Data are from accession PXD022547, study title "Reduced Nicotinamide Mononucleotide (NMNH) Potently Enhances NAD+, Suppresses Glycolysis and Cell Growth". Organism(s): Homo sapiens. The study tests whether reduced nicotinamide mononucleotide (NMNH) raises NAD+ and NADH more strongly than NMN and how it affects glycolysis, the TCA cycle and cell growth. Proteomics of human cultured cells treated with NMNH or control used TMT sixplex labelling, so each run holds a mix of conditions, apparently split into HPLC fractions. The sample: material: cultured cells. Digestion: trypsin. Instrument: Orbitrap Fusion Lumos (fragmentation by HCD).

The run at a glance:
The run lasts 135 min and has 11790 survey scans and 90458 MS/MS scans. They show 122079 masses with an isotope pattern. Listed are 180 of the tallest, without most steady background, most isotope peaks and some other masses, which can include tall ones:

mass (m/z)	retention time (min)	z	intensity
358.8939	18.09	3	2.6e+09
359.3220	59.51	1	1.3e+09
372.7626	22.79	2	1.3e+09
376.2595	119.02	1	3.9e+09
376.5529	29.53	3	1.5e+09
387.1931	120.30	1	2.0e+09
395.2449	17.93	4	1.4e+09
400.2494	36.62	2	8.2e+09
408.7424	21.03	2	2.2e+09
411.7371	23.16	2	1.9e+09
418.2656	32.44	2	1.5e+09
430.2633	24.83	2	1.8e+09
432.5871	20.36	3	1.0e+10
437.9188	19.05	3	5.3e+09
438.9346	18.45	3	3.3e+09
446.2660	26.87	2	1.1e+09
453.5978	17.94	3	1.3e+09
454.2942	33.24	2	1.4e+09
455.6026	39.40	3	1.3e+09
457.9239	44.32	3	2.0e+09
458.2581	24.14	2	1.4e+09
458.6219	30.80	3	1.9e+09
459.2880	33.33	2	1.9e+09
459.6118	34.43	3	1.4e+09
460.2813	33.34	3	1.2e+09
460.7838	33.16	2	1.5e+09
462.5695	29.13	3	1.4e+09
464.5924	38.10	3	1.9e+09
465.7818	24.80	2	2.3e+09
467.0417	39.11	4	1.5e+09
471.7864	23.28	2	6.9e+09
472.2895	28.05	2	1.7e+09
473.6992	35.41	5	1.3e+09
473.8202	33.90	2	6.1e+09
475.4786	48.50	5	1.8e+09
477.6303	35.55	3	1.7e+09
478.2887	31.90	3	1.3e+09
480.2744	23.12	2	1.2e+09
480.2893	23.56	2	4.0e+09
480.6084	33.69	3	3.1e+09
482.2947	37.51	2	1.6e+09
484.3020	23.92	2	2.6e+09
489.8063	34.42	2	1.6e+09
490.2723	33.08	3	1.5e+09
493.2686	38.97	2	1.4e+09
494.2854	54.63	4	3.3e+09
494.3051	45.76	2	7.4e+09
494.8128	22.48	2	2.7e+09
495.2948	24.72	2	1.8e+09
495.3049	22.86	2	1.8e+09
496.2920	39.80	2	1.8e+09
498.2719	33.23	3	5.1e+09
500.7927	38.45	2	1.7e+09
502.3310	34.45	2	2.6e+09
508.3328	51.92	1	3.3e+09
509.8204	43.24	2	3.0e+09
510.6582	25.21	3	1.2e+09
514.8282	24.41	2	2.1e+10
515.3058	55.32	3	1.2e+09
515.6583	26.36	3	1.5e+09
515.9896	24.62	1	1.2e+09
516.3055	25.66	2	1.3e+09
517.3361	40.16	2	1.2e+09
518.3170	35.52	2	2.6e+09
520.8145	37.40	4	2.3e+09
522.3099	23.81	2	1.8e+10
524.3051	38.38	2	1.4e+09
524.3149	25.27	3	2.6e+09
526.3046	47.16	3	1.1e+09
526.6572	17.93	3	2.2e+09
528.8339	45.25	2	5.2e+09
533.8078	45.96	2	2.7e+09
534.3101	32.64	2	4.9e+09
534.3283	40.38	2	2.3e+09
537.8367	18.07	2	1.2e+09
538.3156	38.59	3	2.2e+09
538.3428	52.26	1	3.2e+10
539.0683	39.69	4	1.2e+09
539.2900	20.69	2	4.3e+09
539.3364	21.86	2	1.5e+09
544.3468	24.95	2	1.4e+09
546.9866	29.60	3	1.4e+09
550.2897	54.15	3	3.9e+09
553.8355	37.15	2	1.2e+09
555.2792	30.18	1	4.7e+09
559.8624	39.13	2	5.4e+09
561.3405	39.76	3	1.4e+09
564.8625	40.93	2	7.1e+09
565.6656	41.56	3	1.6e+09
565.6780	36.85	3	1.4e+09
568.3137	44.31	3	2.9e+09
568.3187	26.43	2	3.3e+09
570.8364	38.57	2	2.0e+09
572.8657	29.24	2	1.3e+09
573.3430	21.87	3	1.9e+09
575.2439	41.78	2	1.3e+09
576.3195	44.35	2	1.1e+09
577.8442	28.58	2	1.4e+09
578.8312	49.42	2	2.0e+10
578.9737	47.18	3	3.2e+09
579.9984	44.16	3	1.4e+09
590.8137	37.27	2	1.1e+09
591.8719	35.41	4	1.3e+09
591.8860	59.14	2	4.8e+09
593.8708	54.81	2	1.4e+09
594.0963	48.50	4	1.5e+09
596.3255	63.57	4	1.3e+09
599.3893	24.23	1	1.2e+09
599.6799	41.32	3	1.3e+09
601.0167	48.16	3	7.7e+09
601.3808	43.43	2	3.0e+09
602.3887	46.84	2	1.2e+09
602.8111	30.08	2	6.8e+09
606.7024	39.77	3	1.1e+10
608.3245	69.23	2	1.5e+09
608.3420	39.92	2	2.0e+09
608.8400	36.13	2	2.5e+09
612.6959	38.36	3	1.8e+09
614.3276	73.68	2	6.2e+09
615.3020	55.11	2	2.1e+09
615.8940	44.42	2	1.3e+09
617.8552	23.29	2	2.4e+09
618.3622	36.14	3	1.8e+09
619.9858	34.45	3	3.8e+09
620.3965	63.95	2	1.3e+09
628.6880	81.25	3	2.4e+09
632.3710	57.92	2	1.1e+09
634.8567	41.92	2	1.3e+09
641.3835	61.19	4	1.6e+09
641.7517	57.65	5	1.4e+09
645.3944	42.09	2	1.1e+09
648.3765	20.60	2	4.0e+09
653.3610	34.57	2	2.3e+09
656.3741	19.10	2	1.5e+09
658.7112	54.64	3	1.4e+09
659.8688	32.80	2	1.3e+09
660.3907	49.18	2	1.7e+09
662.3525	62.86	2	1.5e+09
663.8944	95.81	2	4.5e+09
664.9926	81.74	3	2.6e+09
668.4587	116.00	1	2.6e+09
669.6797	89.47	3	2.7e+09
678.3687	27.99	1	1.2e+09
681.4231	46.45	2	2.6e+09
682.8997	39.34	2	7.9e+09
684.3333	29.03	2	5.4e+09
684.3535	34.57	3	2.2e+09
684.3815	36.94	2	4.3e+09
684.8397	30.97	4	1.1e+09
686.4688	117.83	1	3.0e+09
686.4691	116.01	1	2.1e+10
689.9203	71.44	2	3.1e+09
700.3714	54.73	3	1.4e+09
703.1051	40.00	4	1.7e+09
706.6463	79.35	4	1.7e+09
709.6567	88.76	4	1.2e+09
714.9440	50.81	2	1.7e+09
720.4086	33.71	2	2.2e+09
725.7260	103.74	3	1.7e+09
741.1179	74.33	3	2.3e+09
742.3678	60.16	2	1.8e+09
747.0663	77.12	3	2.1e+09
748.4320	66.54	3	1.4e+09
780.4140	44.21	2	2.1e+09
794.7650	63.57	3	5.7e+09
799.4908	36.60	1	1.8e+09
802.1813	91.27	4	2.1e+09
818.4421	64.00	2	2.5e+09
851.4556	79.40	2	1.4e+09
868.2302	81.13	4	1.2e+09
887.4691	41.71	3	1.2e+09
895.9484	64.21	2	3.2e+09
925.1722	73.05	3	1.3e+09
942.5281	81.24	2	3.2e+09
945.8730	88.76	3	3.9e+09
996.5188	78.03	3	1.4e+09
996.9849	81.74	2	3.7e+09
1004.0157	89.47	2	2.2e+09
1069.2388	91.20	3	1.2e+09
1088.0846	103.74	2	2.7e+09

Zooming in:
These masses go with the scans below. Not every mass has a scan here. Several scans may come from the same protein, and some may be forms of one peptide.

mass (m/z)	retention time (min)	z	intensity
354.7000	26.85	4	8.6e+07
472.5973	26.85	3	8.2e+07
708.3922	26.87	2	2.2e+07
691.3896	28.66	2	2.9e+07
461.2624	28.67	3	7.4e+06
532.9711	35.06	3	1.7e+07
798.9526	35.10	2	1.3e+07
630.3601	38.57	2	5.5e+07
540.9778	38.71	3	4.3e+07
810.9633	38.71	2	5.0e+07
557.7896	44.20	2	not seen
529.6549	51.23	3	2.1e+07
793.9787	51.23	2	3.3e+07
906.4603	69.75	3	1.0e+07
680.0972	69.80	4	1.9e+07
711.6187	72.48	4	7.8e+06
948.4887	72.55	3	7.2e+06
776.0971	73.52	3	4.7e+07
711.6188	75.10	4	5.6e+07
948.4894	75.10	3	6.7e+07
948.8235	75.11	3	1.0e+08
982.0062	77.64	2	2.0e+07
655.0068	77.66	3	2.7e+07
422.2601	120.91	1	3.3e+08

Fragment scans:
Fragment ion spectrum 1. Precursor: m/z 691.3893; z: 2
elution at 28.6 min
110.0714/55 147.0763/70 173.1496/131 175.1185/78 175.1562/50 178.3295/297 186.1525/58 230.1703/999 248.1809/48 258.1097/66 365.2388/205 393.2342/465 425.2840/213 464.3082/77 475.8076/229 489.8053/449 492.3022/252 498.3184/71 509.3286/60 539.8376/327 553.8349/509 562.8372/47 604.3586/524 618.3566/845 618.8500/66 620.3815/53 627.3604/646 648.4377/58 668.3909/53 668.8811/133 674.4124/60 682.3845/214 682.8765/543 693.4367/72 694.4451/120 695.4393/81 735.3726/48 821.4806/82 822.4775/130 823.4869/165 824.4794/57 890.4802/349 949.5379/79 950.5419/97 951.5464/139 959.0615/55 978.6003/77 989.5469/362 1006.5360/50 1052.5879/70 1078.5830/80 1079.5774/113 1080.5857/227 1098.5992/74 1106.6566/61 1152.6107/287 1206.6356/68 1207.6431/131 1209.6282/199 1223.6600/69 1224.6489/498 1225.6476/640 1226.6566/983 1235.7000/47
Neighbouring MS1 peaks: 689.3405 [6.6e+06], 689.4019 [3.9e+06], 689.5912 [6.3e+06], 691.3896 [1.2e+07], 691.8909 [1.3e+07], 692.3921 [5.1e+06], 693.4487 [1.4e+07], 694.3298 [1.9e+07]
Peaks accounted for:
ion	m/z
whole tag	230.17
b(6) 2+	618.36
parent-NH3 2+	682.88
b(5) 2+	553.83
b(1)	393.23
b(4) 2+	489.81
y(6)	989.55
y(5)	890.48
b(2)	492.30
parent-H2O 2+	682.38
a(1)	365.24
a(2)	464.31
b(4)	978.60
y(1)	147.08
y(2)-H2O	258.11
b(5)	1106.66
b(6)	1235.70
Putative IDs:
  (+229.16)-YVK(+229.16)EQEQ | 0.90
Source protein: MICOS complex subunit MIC10 (MICOS10, Q5TGZ0)

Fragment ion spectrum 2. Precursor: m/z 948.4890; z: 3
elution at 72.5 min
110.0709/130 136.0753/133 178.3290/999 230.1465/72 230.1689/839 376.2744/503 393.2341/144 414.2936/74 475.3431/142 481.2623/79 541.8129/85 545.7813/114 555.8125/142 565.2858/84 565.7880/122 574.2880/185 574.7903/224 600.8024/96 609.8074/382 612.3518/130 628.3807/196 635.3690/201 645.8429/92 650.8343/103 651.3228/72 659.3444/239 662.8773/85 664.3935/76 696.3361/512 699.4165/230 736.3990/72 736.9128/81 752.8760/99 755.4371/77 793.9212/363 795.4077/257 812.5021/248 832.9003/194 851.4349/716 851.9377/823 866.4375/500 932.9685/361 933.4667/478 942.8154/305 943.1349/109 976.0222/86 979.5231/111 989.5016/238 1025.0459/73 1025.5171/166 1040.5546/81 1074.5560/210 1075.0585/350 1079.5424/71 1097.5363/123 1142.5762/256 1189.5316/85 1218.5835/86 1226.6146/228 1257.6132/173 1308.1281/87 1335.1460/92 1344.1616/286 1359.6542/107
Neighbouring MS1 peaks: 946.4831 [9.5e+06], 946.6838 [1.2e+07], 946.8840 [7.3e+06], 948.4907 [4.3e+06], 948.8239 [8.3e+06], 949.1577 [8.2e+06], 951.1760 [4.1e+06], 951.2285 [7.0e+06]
Peaks accounted for:
ion	m/z
whole tag	230.17
b(11) 2+ isotope	851.94
b(11) 2+	851.43
b(4)	696.34
y(1)	376.27
y(5)	866.44
b(12) 2+ isotope	933.47
b(10) 2+	793.92
b(12) 2+	932.97
y(14) 2+ isotope	1075.06
parent-NH3 3+	942.82
y(4)	795.41
y(7)	1142.58
b(13) 2+	989.50
y(14) 2+	1074.56
y(3)	635.37
y(8)	1257.61
b(1)	393.23
b(6) 2+	555.81
y(2)	475.34
Y immonium	136.08
b(7) 2+	612.35
y(6)	979.52
b(8) 2+	662.88
b(9) 2+	736.40
Putative IDs:
  (+229.16)-YSTN(+0.98)GK(+229.16)ITFDDYIAC(+57.02)C(+57.02)VK(+229.16) | 0.98
Source protein: Sorcin (SRI, P30626)

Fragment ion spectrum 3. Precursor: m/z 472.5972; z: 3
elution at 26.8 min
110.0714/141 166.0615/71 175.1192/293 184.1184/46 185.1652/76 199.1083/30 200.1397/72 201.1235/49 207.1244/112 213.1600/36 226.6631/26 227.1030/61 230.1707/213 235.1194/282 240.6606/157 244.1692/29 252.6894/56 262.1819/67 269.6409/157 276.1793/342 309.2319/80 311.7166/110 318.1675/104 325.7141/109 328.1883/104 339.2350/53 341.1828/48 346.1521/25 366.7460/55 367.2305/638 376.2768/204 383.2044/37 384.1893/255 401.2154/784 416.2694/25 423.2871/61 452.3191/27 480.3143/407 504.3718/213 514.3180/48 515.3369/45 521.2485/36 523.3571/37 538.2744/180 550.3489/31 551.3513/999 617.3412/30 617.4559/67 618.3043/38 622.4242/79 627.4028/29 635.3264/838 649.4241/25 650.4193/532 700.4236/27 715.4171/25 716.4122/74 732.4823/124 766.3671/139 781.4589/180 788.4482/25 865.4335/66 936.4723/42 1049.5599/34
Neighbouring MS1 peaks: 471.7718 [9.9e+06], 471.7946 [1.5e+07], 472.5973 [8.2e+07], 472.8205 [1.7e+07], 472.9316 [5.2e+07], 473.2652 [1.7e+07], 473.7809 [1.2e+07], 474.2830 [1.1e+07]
Peaks accounted for:
ion	m/z
b(3)	551.35
y(5)	635.33
y(3)	401.22
b(1)	367.23
b(4)	650.42
b(2)	480.31
b(3) 2+	276.18
y(1)	175.12
int PH	235.12
y(3)-NH3	384.19
whole tag	230.17
b(5)	781.46
y(4)	538.27
b(2) 2+	240.66
y(4) 2+	269.64
H immonium	110.07
y(6)	766.37
int PH-CO	207.12
b(4) 2+	325.71
y(5) 2+	318.17
a(4)	622.42
y(7)	865.43
int PE	227.10
a(1)	339.24
b(1) 2+	184.12
y(8)	936.47
y(5)-NH3	618.30
a(3)	523.36
y(3)-H2O	383.20
y(4)-NH3	521.25
y(9)	1049.56
int PE-CO	199.11
a(2)	452.32
Putative IDs:
  (+229.16)-HLAVMPHPER | 0.99
Source protein: Phosphoribosylformylglycinamidine synthase (PFAS, O15067)

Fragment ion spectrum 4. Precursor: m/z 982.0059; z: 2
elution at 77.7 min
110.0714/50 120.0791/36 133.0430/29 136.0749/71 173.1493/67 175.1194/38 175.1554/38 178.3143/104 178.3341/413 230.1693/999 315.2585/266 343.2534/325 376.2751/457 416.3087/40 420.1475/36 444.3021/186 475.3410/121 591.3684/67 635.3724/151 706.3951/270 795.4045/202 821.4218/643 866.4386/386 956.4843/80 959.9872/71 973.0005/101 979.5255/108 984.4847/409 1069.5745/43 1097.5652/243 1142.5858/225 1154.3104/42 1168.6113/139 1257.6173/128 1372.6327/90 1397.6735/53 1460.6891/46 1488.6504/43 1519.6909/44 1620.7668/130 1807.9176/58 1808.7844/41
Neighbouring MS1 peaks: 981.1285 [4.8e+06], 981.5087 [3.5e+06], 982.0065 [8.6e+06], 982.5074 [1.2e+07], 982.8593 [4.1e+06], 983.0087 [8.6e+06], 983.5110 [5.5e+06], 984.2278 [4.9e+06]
Against scan 2, the neutral mass is about 880.45 Da lighter. The peaks in common include scan 2's y(1), y(2), y(3), y(4), y(5), y(6), y(7) and y(8).
Peaks accounted for:
ion	m/z
whole tag	230.17
b(5)	821.42
y(1)	376.28
b(6)	984.48
y(5)	866.44
b(1)	343.25
b(4)	706.40
a(1)	315.26
b(7)	1097.57
y(7)	1142.59
y(4)	795.40
b(2)	444.30
y(3)	635.37
b(8)	1168.61
y(11)	1620.77
y(8)	1257.62
y(2)	475.34
y(6)	979.53
parent-H2O 2+	973.00
y(9)	1372.63
a(6)	956.48
Y immonium	136.07
b(3)	591.37
y(10)	1519.69
b(10)	1488.65
a(7)	1069.57
a(2)	416.31
F immonium	120.08
C(cam) immonium	133.04
Putative IDs:
  (+229.16)-ITFDDYIAC(+57.02)C(+57.02)VK(+229.16) | 0.99
Source protein: Sorcin (SRI, P30626)

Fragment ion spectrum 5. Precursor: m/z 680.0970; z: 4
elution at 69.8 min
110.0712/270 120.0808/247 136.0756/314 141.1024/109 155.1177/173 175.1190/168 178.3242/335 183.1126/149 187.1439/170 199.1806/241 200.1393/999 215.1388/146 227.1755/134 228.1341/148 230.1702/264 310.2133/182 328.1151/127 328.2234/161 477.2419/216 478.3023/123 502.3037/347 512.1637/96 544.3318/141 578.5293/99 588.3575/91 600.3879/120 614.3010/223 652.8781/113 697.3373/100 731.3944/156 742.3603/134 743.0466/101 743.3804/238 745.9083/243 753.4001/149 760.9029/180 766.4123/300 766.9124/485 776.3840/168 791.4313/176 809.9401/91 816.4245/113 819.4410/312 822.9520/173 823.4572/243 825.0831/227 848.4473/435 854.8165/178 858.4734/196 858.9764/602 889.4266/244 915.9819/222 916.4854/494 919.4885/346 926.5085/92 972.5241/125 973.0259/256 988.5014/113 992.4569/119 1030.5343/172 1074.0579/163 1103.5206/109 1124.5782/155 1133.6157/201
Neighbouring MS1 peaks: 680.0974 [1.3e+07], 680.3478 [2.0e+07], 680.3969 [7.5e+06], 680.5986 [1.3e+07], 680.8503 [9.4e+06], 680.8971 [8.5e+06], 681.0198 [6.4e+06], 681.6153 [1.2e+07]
Peaks accounted for:
ion	m/z
a(2)	200.14
y(11) 2+ isotope	766.91
y(11) 2+	766.41
H immonium	110.07
whole tag	230.17
y(15) 2+ isotope	973.03
F immonium	120.08
y(7)	889.43
y(12) 2+ isotope	823.46
y(5)	614.30
y(14) 2+	915.98
y(4)	477.24
y(13) 2+	858.47
y(12) 2+	822.95
y(1)	175.12
b(2)	228.13
int AK(+229.16)D	544.33
y(6)	742.36
y(15) 2+	972.52
y(8)	988.50
y(9)	1103.52
Putative IDs:
  NIQDTSDLDAIAK(+229.16)DVFQHSQSR | 0.99
Source protein: Constitutive coactivator of PPAR-gamma-like protein 1 (FAM120A, Q9NZB2)

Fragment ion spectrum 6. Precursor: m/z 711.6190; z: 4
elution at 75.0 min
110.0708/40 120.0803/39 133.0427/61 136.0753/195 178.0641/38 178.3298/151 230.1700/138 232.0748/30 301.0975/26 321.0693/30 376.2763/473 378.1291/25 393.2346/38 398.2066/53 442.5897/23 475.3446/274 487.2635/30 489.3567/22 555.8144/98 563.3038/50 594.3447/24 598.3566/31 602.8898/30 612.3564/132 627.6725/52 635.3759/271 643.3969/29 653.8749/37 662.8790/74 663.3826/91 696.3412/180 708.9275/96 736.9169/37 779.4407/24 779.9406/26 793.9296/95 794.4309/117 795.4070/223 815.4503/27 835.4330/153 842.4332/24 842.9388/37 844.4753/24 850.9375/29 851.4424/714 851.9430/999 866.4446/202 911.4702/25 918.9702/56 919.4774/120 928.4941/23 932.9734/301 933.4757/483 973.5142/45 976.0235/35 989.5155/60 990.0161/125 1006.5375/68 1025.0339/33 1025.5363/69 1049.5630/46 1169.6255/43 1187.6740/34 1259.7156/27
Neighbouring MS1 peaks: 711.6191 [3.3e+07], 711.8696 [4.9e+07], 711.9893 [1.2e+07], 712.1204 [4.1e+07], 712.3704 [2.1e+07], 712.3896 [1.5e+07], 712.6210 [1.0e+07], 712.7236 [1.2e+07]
Same neutral mass as scan 2, in a different charge state, but 3 min later. The peaks in common include that scan's b(11) 2+, b(12) 2+, b(13) 2+, y(1), y(2), y(3), y(4) and y(5).
Peaks accounted for:
ion	m/z
b(11) 2+ isotope	851.94
b(11) 2+	851.44
b(12) 2+ isotope	933.48
y(1)	376.28
b(12) 2+	932.97
y(2)	475.34
y(3)	635.38
y(4)	795.41
y(5)	866.44
Y immonium	136.08
b(4)	696.34
whole tag	230.17
b(7) 2+	612.36
b(13) 2+ isotope	990.02
b(10) 2+ isotope	794.43
b(6) 2+	555.81
b(10) 2+	793.93
b(8) 2+ isotope	663.38
b(8) 2+	662.88
b(14) 2+ isotope	1025.54
C(cam) immonium	133.04
b(13) 2+	989.52
y(4) 2+	398.21
b(3)-H2O	563.30
F immonium	120.08
b(1)	393.23
b(8)-H2O 2+	653.87
b(11)-H2O 2+ isotope	842.94
b(14) 2+	1025.03
int C(+57.02)C(+57.02)	321.07
int AC(+57.02)	232.07
int N(+0.98)GK(+229.16)I	643.40
int FDD	378.13
b(11)-H2O 2+	842.43
Putative IDs:
  (+229.16)-YSTN(+0.98)GK(+229.16)ITFDDYIAC(+57.02)C(+57.02)VK(+229.16) | 0.99
Source protein: Sorcin (SRI, P30626)

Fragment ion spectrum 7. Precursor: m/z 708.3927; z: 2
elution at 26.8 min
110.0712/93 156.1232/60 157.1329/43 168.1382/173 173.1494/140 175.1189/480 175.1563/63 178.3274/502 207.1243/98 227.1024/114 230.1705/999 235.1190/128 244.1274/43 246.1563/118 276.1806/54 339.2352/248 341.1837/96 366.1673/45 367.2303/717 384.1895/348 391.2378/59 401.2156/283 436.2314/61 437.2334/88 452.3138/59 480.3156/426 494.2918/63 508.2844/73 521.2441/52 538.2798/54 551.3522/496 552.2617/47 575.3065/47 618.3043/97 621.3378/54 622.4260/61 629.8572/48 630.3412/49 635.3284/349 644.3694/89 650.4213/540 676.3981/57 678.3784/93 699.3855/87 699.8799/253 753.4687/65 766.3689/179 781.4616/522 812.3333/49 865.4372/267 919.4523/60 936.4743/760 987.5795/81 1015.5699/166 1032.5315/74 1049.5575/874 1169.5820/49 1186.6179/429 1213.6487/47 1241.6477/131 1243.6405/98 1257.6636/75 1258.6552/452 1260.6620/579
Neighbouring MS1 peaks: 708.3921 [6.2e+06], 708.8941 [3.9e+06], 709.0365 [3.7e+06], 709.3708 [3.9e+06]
Same neutral mass as scan 3, in a different charge state and at about the same time. Shared peaks include that scan's y(1), y(3), y(4), y(5), y(6), y(7), y(8) and y(9).
Peaks accounted for:
ion	m/z
whole tag	230.17
y(9)	1049.56
y(8)	936.47
b(1)	367.23
b(4)	650.42
b(5)	781.46
b(3)	551.35
y(1)	175.12
b(2)	480.32
y(5)	635.33
y(3)-NH3	384.19
y(3)	401.22
y(7)	865.44
parent-NH3 2+	699.88
a(1)	339.24
y(6)	766.37
b(7)	1015.57
int PH	235.12
int PE	227.10
int PH-CO	207.12
y(5)-NH3	618.30
H immonium	110.07
parent-H2O 2+	699.39
a(7)	987.58
y(9)-NH3	1032.53
a(5)	753.47
a(4)	622.43
y(8)-NH3	919.45
b(5) 2+	391.24
y(4)	538.28
b(9) 2+	621.34
y(4)-NH3	521.24
Putative IDs:
  (+229.16)-HLAVMPHPER | 0.99
Source protein: Phosphoribosylformylglycinamidine synthase (PFAS, O15067)

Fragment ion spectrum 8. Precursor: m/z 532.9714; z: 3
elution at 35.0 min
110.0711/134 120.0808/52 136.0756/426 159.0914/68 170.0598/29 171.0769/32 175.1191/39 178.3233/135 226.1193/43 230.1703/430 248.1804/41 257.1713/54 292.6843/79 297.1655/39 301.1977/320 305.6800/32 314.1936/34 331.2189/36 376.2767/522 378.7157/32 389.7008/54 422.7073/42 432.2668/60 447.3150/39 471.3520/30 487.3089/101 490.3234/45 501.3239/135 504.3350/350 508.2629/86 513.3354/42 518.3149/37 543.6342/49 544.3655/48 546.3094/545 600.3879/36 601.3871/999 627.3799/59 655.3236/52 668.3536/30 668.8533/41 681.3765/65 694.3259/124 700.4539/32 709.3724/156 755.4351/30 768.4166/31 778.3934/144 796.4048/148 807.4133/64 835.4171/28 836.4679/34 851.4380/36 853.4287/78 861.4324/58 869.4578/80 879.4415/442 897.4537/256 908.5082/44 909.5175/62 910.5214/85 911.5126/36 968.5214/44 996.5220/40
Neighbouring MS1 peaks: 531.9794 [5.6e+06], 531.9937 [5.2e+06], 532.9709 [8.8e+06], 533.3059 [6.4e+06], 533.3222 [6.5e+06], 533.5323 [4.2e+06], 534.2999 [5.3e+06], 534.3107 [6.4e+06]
Peaks accounted for:
ion	m/z
y(3)	601.39
b(3)	546.31
y(1)	376.28
b(6)-H2O	879.44
whole tag	230.17
Y immonium	136.08
y(2)	504.34
y(3) 2+	301.20
b(6)	897.45
b(4)	709.37
b(5)	796.40
b(5)-H2O	778.39
y(2)-NH3	487.31
a(6)	869.46
y(3)-NH3 2+	292.68
a(4)	681.38
b(2)	432.27
a(7)	968.52
int PQ	226.12
b(7)	996.52
a(3)	518.31
b(1)	331.22
y(4)	700.45
Putative IDs:
  (+229.16)-TTNYSTVPQK(+229.16) | 0.99
Source protein: Zinc finger CCCH domain-containing protein 14 (ZC3H14, Q6PJT7)

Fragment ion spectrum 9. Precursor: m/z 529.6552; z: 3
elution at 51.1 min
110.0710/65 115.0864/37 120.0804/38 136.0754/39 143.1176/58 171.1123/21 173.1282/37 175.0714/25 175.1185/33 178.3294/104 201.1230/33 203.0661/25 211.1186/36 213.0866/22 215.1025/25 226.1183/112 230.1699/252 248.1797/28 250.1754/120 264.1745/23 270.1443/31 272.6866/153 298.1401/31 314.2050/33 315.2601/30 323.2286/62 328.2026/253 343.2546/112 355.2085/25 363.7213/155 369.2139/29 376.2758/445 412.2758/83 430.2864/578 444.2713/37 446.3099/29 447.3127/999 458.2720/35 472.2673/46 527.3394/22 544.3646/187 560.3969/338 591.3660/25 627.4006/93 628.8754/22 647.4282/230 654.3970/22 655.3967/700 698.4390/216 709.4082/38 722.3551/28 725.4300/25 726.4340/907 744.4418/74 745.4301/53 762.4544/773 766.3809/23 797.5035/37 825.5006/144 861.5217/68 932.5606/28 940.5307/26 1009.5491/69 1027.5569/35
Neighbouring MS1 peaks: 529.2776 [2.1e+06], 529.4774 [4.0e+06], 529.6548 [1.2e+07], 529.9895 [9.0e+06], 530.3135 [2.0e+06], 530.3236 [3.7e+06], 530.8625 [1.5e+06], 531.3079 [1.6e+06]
Peaks accounted for:
ion	m/z
y(2)	447.31
b(5)	726.43
y(5)	762.45
b(4)	655.40
b(2)	430.29
y(1)	376.28
y(3)	560.40
whole tag	230.17
y(4)	647.43
a(5)	698.44
b(6)	825.50
int PQ	226.12
b(1)	343.25
a(4)	627.40
b(2)-H2O	412.28
y(5)-H2O	744.44
b(8)-H2O	1009.55
y(6)	861.52
int AV-CO	143.12
y(5)-NH3	745.43
b(5)-NH3	709.41
a(6)	797.50
int SI-CO	173.13
b(8)	1027.56
y(7)-NH3 2+	458.27
int SI	201.12
a(1)	315.26
y(7)	932.56
b(7)	940.53
int N(+0.98)S-CO	175.07
int N(+0.98)S	203.07
int VN(+0.98)	215.10
b(3)	527.34
int AV	171.11
Putative IDs:
  (+229.16)-LSPQAVN(+0.98)SIAK(+229.16) | 0.99
Source protein: Sorcin (SRI, P30626)

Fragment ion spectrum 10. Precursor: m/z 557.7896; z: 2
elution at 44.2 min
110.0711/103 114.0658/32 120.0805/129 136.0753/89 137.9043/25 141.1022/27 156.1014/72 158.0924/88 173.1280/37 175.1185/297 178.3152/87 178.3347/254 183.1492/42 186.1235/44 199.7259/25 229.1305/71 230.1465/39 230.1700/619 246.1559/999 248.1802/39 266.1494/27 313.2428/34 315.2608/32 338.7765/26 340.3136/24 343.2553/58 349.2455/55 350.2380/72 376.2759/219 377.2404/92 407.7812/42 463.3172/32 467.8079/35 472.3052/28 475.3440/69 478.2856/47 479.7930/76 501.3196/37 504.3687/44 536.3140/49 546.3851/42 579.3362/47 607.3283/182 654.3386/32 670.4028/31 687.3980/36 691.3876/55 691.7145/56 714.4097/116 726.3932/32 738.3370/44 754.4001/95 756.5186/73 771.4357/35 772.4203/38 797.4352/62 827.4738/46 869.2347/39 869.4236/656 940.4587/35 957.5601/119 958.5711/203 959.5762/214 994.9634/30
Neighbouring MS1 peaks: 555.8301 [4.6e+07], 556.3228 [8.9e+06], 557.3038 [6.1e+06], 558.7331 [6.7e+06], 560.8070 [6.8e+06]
Peaks accounted for:
ion	m/z
y(2)	246.16
b(5)	869.42
whole tag	230.17
y(1)	175.12
b(3)	607.33
F immonium	120.08
b(4)	754.40
b(1)	377.24
y(1)-NH3	158.09
y(2)-NH3	229.13
a(1)	349.25
b(2)	478.29
a(3)	579.34
y(6)	738.34
b(6)	940.46
Putative IDs:
  (+229.16)-FTEFDAR | 0.98
Source protein: Chromodomain-helicase-DNA-binding protein 1 (CHD1, O14646) (or a close relative)

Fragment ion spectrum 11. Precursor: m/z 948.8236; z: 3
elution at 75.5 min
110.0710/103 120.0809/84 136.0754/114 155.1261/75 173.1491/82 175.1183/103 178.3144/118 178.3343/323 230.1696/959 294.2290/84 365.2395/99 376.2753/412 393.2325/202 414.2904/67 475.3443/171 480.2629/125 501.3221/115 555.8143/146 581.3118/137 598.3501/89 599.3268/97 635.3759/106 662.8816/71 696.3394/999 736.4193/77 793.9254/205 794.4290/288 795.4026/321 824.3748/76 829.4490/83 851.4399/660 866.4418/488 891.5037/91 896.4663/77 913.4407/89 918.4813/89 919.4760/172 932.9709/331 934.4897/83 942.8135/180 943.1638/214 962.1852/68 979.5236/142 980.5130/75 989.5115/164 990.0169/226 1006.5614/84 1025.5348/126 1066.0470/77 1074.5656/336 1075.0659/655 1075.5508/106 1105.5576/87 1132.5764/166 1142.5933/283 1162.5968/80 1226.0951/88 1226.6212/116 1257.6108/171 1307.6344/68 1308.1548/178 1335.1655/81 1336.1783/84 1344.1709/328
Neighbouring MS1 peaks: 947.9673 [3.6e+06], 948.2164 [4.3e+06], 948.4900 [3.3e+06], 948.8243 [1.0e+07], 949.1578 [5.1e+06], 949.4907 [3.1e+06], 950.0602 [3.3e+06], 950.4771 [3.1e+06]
Peaks accounted for:
ion	m/z
b(4)	696.34
whole tag	230.17
b(11) 2+	851.44
y(14) 2+ isotope	1075.07
y(5)	866.44
y(1)	376.28
y(14) 2+	1074.57
b(12) 2+	932.97
y(4)	795.40
b(10) 2+ isotope	794.43
y(7)	1142.59
b(13) 2+ isotope	990.02
b(10) 2+	793.93
b(1)	393.23
parent-NH3 3+	942.81
y(8)	1257.61
y(2)	475.34
b(13) 2+	989.51
b(6) 2+	555.81
y(6)	979.52
b(3)	581.31
b(2)	480.26
Y immonium	136.08
y(3)	635.38
a(1)	365.24
F immonium	120.08
b(9) 2+	736.42
y(14)-NH3 2+	1066.05
b(13)-H2O 2+	980.51
b(8) 2+	662.88
Putative IDs:
  (+229.16)-YSTN(+0.98)GK(+229.16)ITFDDYIAC(+57.02)C(+57.02)VK(+229.16) as its M+1 isotope | 0.90
Source protein: Sorcin (SRI, P30626)

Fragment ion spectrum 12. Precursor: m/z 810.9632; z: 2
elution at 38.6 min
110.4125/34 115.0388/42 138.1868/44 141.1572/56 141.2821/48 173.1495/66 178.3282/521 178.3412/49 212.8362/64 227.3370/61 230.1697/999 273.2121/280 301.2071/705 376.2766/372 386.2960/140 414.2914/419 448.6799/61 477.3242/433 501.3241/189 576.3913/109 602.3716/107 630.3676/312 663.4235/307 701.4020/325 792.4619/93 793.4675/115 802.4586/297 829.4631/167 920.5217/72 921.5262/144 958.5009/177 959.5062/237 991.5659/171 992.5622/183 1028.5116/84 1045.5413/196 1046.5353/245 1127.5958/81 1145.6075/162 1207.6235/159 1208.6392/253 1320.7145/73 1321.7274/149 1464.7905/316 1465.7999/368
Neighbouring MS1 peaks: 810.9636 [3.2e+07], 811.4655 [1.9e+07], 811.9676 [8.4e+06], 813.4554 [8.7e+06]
Peaks accounted for:
ion	m/z
whole tag	230.17
b(1)	301.21
y(2)	477.32
b(2)	414.29
y(1)	376.28
b(5)	701.40
b(4)	630.37
y(4)	663.42
parent-NH3 2+	802.46
a(1)	273.21
b(8) isotope	1046.54
b(8)	1045.54
b(3)	501.32
y(7) isotope	992.56
b(7)	958.50
y(7)	991.57
b(6)	829.46
y(9)	1207.62
a(2)	386.30
y(3)	576.39
a(4)	602.37
y(5)	792.46
b(8)-NH3	1028.51
b(9)-NH3	1127.60
y(10)	1320.71
y(6)	920.52
Putative IDs:
  (+229.16)-AISEAQESVTK(+229.16) | 0.99
Source protein: Zinc finger CCCH domain-containing protein 14 (ZC3H14, Q6PJT7)

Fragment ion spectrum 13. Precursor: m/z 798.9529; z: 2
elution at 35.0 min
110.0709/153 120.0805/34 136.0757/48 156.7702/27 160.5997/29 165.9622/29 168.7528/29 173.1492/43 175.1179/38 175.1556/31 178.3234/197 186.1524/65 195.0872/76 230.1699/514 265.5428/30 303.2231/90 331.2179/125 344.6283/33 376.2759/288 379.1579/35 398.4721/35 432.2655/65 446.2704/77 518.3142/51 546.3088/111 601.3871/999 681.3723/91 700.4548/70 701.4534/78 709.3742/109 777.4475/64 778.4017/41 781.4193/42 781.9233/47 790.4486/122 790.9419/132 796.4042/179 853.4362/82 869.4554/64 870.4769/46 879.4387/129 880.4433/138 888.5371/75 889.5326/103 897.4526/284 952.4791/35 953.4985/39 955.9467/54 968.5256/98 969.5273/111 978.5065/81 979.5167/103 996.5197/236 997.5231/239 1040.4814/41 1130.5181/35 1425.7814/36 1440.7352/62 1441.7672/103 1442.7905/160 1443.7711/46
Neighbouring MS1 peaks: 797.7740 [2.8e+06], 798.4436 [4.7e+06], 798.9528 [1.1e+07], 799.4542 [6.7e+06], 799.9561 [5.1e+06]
Same neutral mass as scan 8, in a different charge state and at about the same time. Recurring here: that scan's b(3), b(4), b(5), b(6), b(7), y(1), y(3) and y(4).
Peaks accounted for:
ion	m/z
y(3)	601.39
whole tag	230.17
y(1)	376.28
b(6)	897.45
b(7) isotope	997.52
b(7)	996.52
b(5)	796.40
b(6)-H2O isotope	880.44
b(6)-H2O	879.44
b(1)	331.22
a(7) isotope	969.53
b(3)	546.31
b(4)	709.37
a(7)	968.53
a(4)	681.37
a(1)	303.22
b(7)-H2O	978.51
y(6)	888.54
y(4)	700.45
b(2)	432.27
a(6)	869.46
a(3)	518.31
Y immonium	136.08
Putative IDs:
  (+229.16)-TTNYSTVPQK(+229.16) | 0.99
Source protein: Zinc finger CCCH domain-containing protein 14 (ZC3H14, Q6PJT7)

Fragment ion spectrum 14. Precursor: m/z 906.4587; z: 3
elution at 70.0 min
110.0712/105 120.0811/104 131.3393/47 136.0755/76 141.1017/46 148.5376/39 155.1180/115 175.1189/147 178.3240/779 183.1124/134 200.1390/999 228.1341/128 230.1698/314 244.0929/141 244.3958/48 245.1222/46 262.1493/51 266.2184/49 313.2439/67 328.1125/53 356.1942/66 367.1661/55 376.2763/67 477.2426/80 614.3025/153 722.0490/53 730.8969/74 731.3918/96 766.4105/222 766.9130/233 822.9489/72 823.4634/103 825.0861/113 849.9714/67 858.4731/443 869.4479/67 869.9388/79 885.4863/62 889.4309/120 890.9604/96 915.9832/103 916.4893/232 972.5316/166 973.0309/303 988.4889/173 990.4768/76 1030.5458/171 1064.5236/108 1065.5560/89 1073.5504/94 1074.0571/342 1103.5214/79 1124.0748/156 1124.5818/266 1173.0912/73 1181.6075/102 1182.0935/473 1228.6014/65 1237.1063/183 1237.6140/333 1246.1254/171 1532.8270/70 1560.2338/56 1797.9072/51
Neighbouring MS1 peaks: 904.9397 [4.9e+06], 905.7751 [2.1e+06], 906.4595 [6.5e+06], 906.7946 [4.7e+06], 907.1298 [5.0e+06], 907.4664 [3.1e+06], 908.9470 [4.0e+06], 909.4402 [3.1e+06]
The same neutral mass as scan 5, in a different charge state and at about the same time. Recurring here: that scan's y(7), y(8), y(9), y(11) 2+, y(12) 2+, y(13) 2+, y(14) 2+ and y(15) 2+.
Peaks accounted for:
ion	m/z
a(2)	200.14
y(13) 2+	858.47
y(20)-NH3 2+ isotope	1237.61
whole tag	230.17
y(15) 2+ isotope	973.03
y(18) 2+ isotope	1124.58
y(11) 2+ isotope	766.91
y(11) 2+	766.41
y(20)-NH3 2+	1237.11
y(8)	988.49
y(15) 2+	972.53
y(18) 2+	1124.07
y(5)	614.30
y(1)	175.12
int QD	244.09
b(2)	228.13
y(7)	889.43
H immonium	110.07
F immonium	120.08
y(14) 2+	915.98
y(19) 2+	1181.61
y(10) 2+ isotope	731.39
y(17) 2+	1073.55
y(4)	477.24
y(9)	1103.52
y(10) 2+	730.90
y(19)-NH3 2+	1173.09
y(12) 2+	822.95
y(13)-NH3 2+	849.97
b(3)	356.19
b(20) 2+	1228.60
y(2)	262.15
y(2)-NH3	245.12
Putative IDs:
  NIQDTSDLDAIAK(+229.16)DVFQHSQSR | 0.99
Source protein: Constitutive coactivator of PPAR-gamma-like protein 1 (FAM120A, Q9NZB2)

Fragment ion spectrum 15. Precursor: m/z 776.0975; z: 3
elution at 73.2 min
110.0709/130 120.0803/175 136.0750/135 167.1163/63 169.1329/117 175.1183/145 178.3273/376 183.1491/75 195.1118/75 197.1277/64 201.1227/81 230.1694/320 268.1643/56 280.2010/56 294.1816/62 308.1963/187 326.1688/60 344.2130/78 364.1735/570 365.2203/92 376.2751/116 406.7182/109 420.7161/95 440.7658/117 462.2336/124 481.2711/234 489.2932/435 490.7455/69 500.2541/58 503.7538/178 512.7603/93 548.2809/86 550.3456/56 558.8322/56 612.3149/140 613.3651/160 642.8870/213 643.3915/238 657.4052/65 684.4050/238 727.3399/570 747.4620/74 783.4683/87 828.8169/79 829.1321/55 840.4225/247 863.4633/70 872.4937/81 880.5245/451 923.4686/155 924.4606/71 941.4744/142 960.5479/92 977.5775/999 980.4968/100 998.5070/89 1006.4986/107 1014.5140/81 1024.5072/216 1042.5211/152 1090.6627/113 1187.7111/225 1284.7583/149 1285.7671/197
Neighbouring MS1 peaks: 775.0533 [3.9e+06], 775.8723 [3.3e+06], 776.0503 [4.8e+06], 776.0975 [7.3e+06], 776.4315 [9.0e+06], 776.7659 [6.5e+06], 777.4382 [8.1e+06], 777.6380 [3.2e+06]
Peaks accounted for:
ion	m/z
y(9)	977.58
b(4) 2+	364.17
b(4)	727.34
y(8)	880.52
y(9) 2+	489.29
whole tag	230.17
b(5)	840.42
y(12) 2+ isotope	643.39
y(6)	684.41
b(2)	481.27
y(11)	1187.71
b(7)-H2O	1024.51
y(12) 2+	642.89
y(12) isotope	1285.77
int PPL	308.20
y(5)	613.37
b(6)-H2O	923.47
b(7)	1042.52
y(12)	1284.76
y(1)	175.12
b(6)	941.47
b(3)	612.31
H immonium	110.07
b(6)-H2O 2+	462.23
int PV-CO	169.13
y(8) 2+	440.77
y(10)	1090.66
b(5) 2+	420.72
b(7)-H2O 2+	512.76
int PPVA	365.22
y(9)-NH3	960.55
y(7)	783.47
b(1)	344.21
int PP	195.11
int PV	197.13
int PP-CO	167.12
int PPV	294.18
int PEV	326.17
int PVA	268.16
Putative IDs:
  (+229.16)-NHMDITTPPLPPVAPEVLR | 0.99
Source protein: Constitutive coactivator of PPAR-gamma-like protein 1 (FAM120A, Q9NZB2)

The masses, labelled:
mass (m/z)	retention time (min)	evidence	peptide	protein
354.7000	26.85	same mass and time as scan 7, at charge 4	(+229.16)-HLAVMPHPER	PFAS
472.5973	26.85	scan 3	(+229.16)-HLAVMPHPER	PFAS
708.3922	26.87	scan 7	(+229.16)-HLAVMPHPER	PFAS
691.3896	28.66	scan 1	(+229.16)-YVK(+229.16)EQEQ	MICOS10
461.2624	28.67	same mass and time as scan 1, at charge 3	(+229.16)-YVK(+229.16)EQEQ	MICOS10
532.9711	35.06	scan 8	(+229.16)-TTNYSTVPQK(+229.16)	ZC3H14
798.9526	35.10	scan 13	(+229.16)-TTNYSTVPQK(+229.16)	ZC3H14
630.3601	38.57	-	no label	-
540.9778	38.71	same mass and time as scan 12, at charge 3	(+229.16)-AISEAQESVTK(+229.16)	ZC3H14
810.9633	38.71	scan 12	(+229.16)-AISEAQESVTK(+229.16)	ZC3H14
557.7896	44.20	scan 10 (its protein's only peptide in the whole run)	(+229.16)-FTEFDAR	CHD1 (or a close relative) (rests on one peptide)
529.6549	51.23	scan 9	(+229.16)-LSPQAVN(+0.98)SIAK(+229.16)	SRI
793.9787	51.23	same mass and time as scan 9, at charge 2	(+229.16)-LSPQAVN(+0.98)SIAK(+229.16)	SRI
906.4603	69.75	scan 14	NIQDTSDLDAIAK(+229.16)DVFQHSQSR	FAM120A
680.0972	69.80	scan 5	NIQDTSDLDAIAK(+229.16)DVFQHSQSR	FAM120A
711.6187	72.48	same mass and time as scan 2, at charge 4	(+229.16)-YSTN(+0.98)GK(+229.16)ITFDDYIAC(+57.02)C(+57.02)VK(+229.16)	SRI
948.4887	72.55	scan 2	(+229.16)-YSTN(+0.98)GK(+229.16)ITFDDYIAC(+57.02)C(+57.02)VK(+229.16)	SRI
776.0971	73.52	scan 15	(+229.16)-NHMDITTPPLPPVAPEVLR	FAM120A
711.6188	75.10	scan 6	(+229.16)-YSTN(+0.98)GK(+229.16)ITFDDYIAC(+57.02)C(+57.02)VK(+229.16)	SRI
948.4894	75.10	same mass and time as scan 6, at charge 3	(+229.16)-YSTN(+0.98)GK(+229.16)ITFDDYIAC(+57.02)C(+57.02)VK(+229.16)	SRI
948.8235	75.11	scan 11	(+229.16)-YSTN(+0.98)GK(+229.16)ITFDDYIAC(+57.02)C(+57.02)VK(+229.16) as its M+1 isotope	SRI
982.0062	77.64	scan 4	(+229.16)-ITFDDYIAC(+57.02)C(+57.02)VK(+229.16)	SRI
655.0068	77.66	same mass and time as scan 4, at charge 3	(+229.16)-ITFDDYIAC(+57.02)C(+57.02)VK(+229.16)	SRI
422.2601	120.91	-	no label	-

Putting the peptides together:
- Scans 2, 4, 6, 9 and 11: 3 peptides of Sorcin (SRI, P30626). These scans cover residues 136-146 and 148-165 of its 198 residues.
- Scans 5, 14 and 15: 2 peptides of Constitutive coactivator of PPAR-gamma-like protein 1 (FAM120A, Q9NZB2). These scans cover residues 292-313 and 539-557 of its 1118 residues.
- Scans 8, 12 and 13: 2 peptides of Zinc finger CCCH domain-containing protein 14 (ZC3H14, Q6PJT7). These scans cover residues 358-378 of its 736 residues.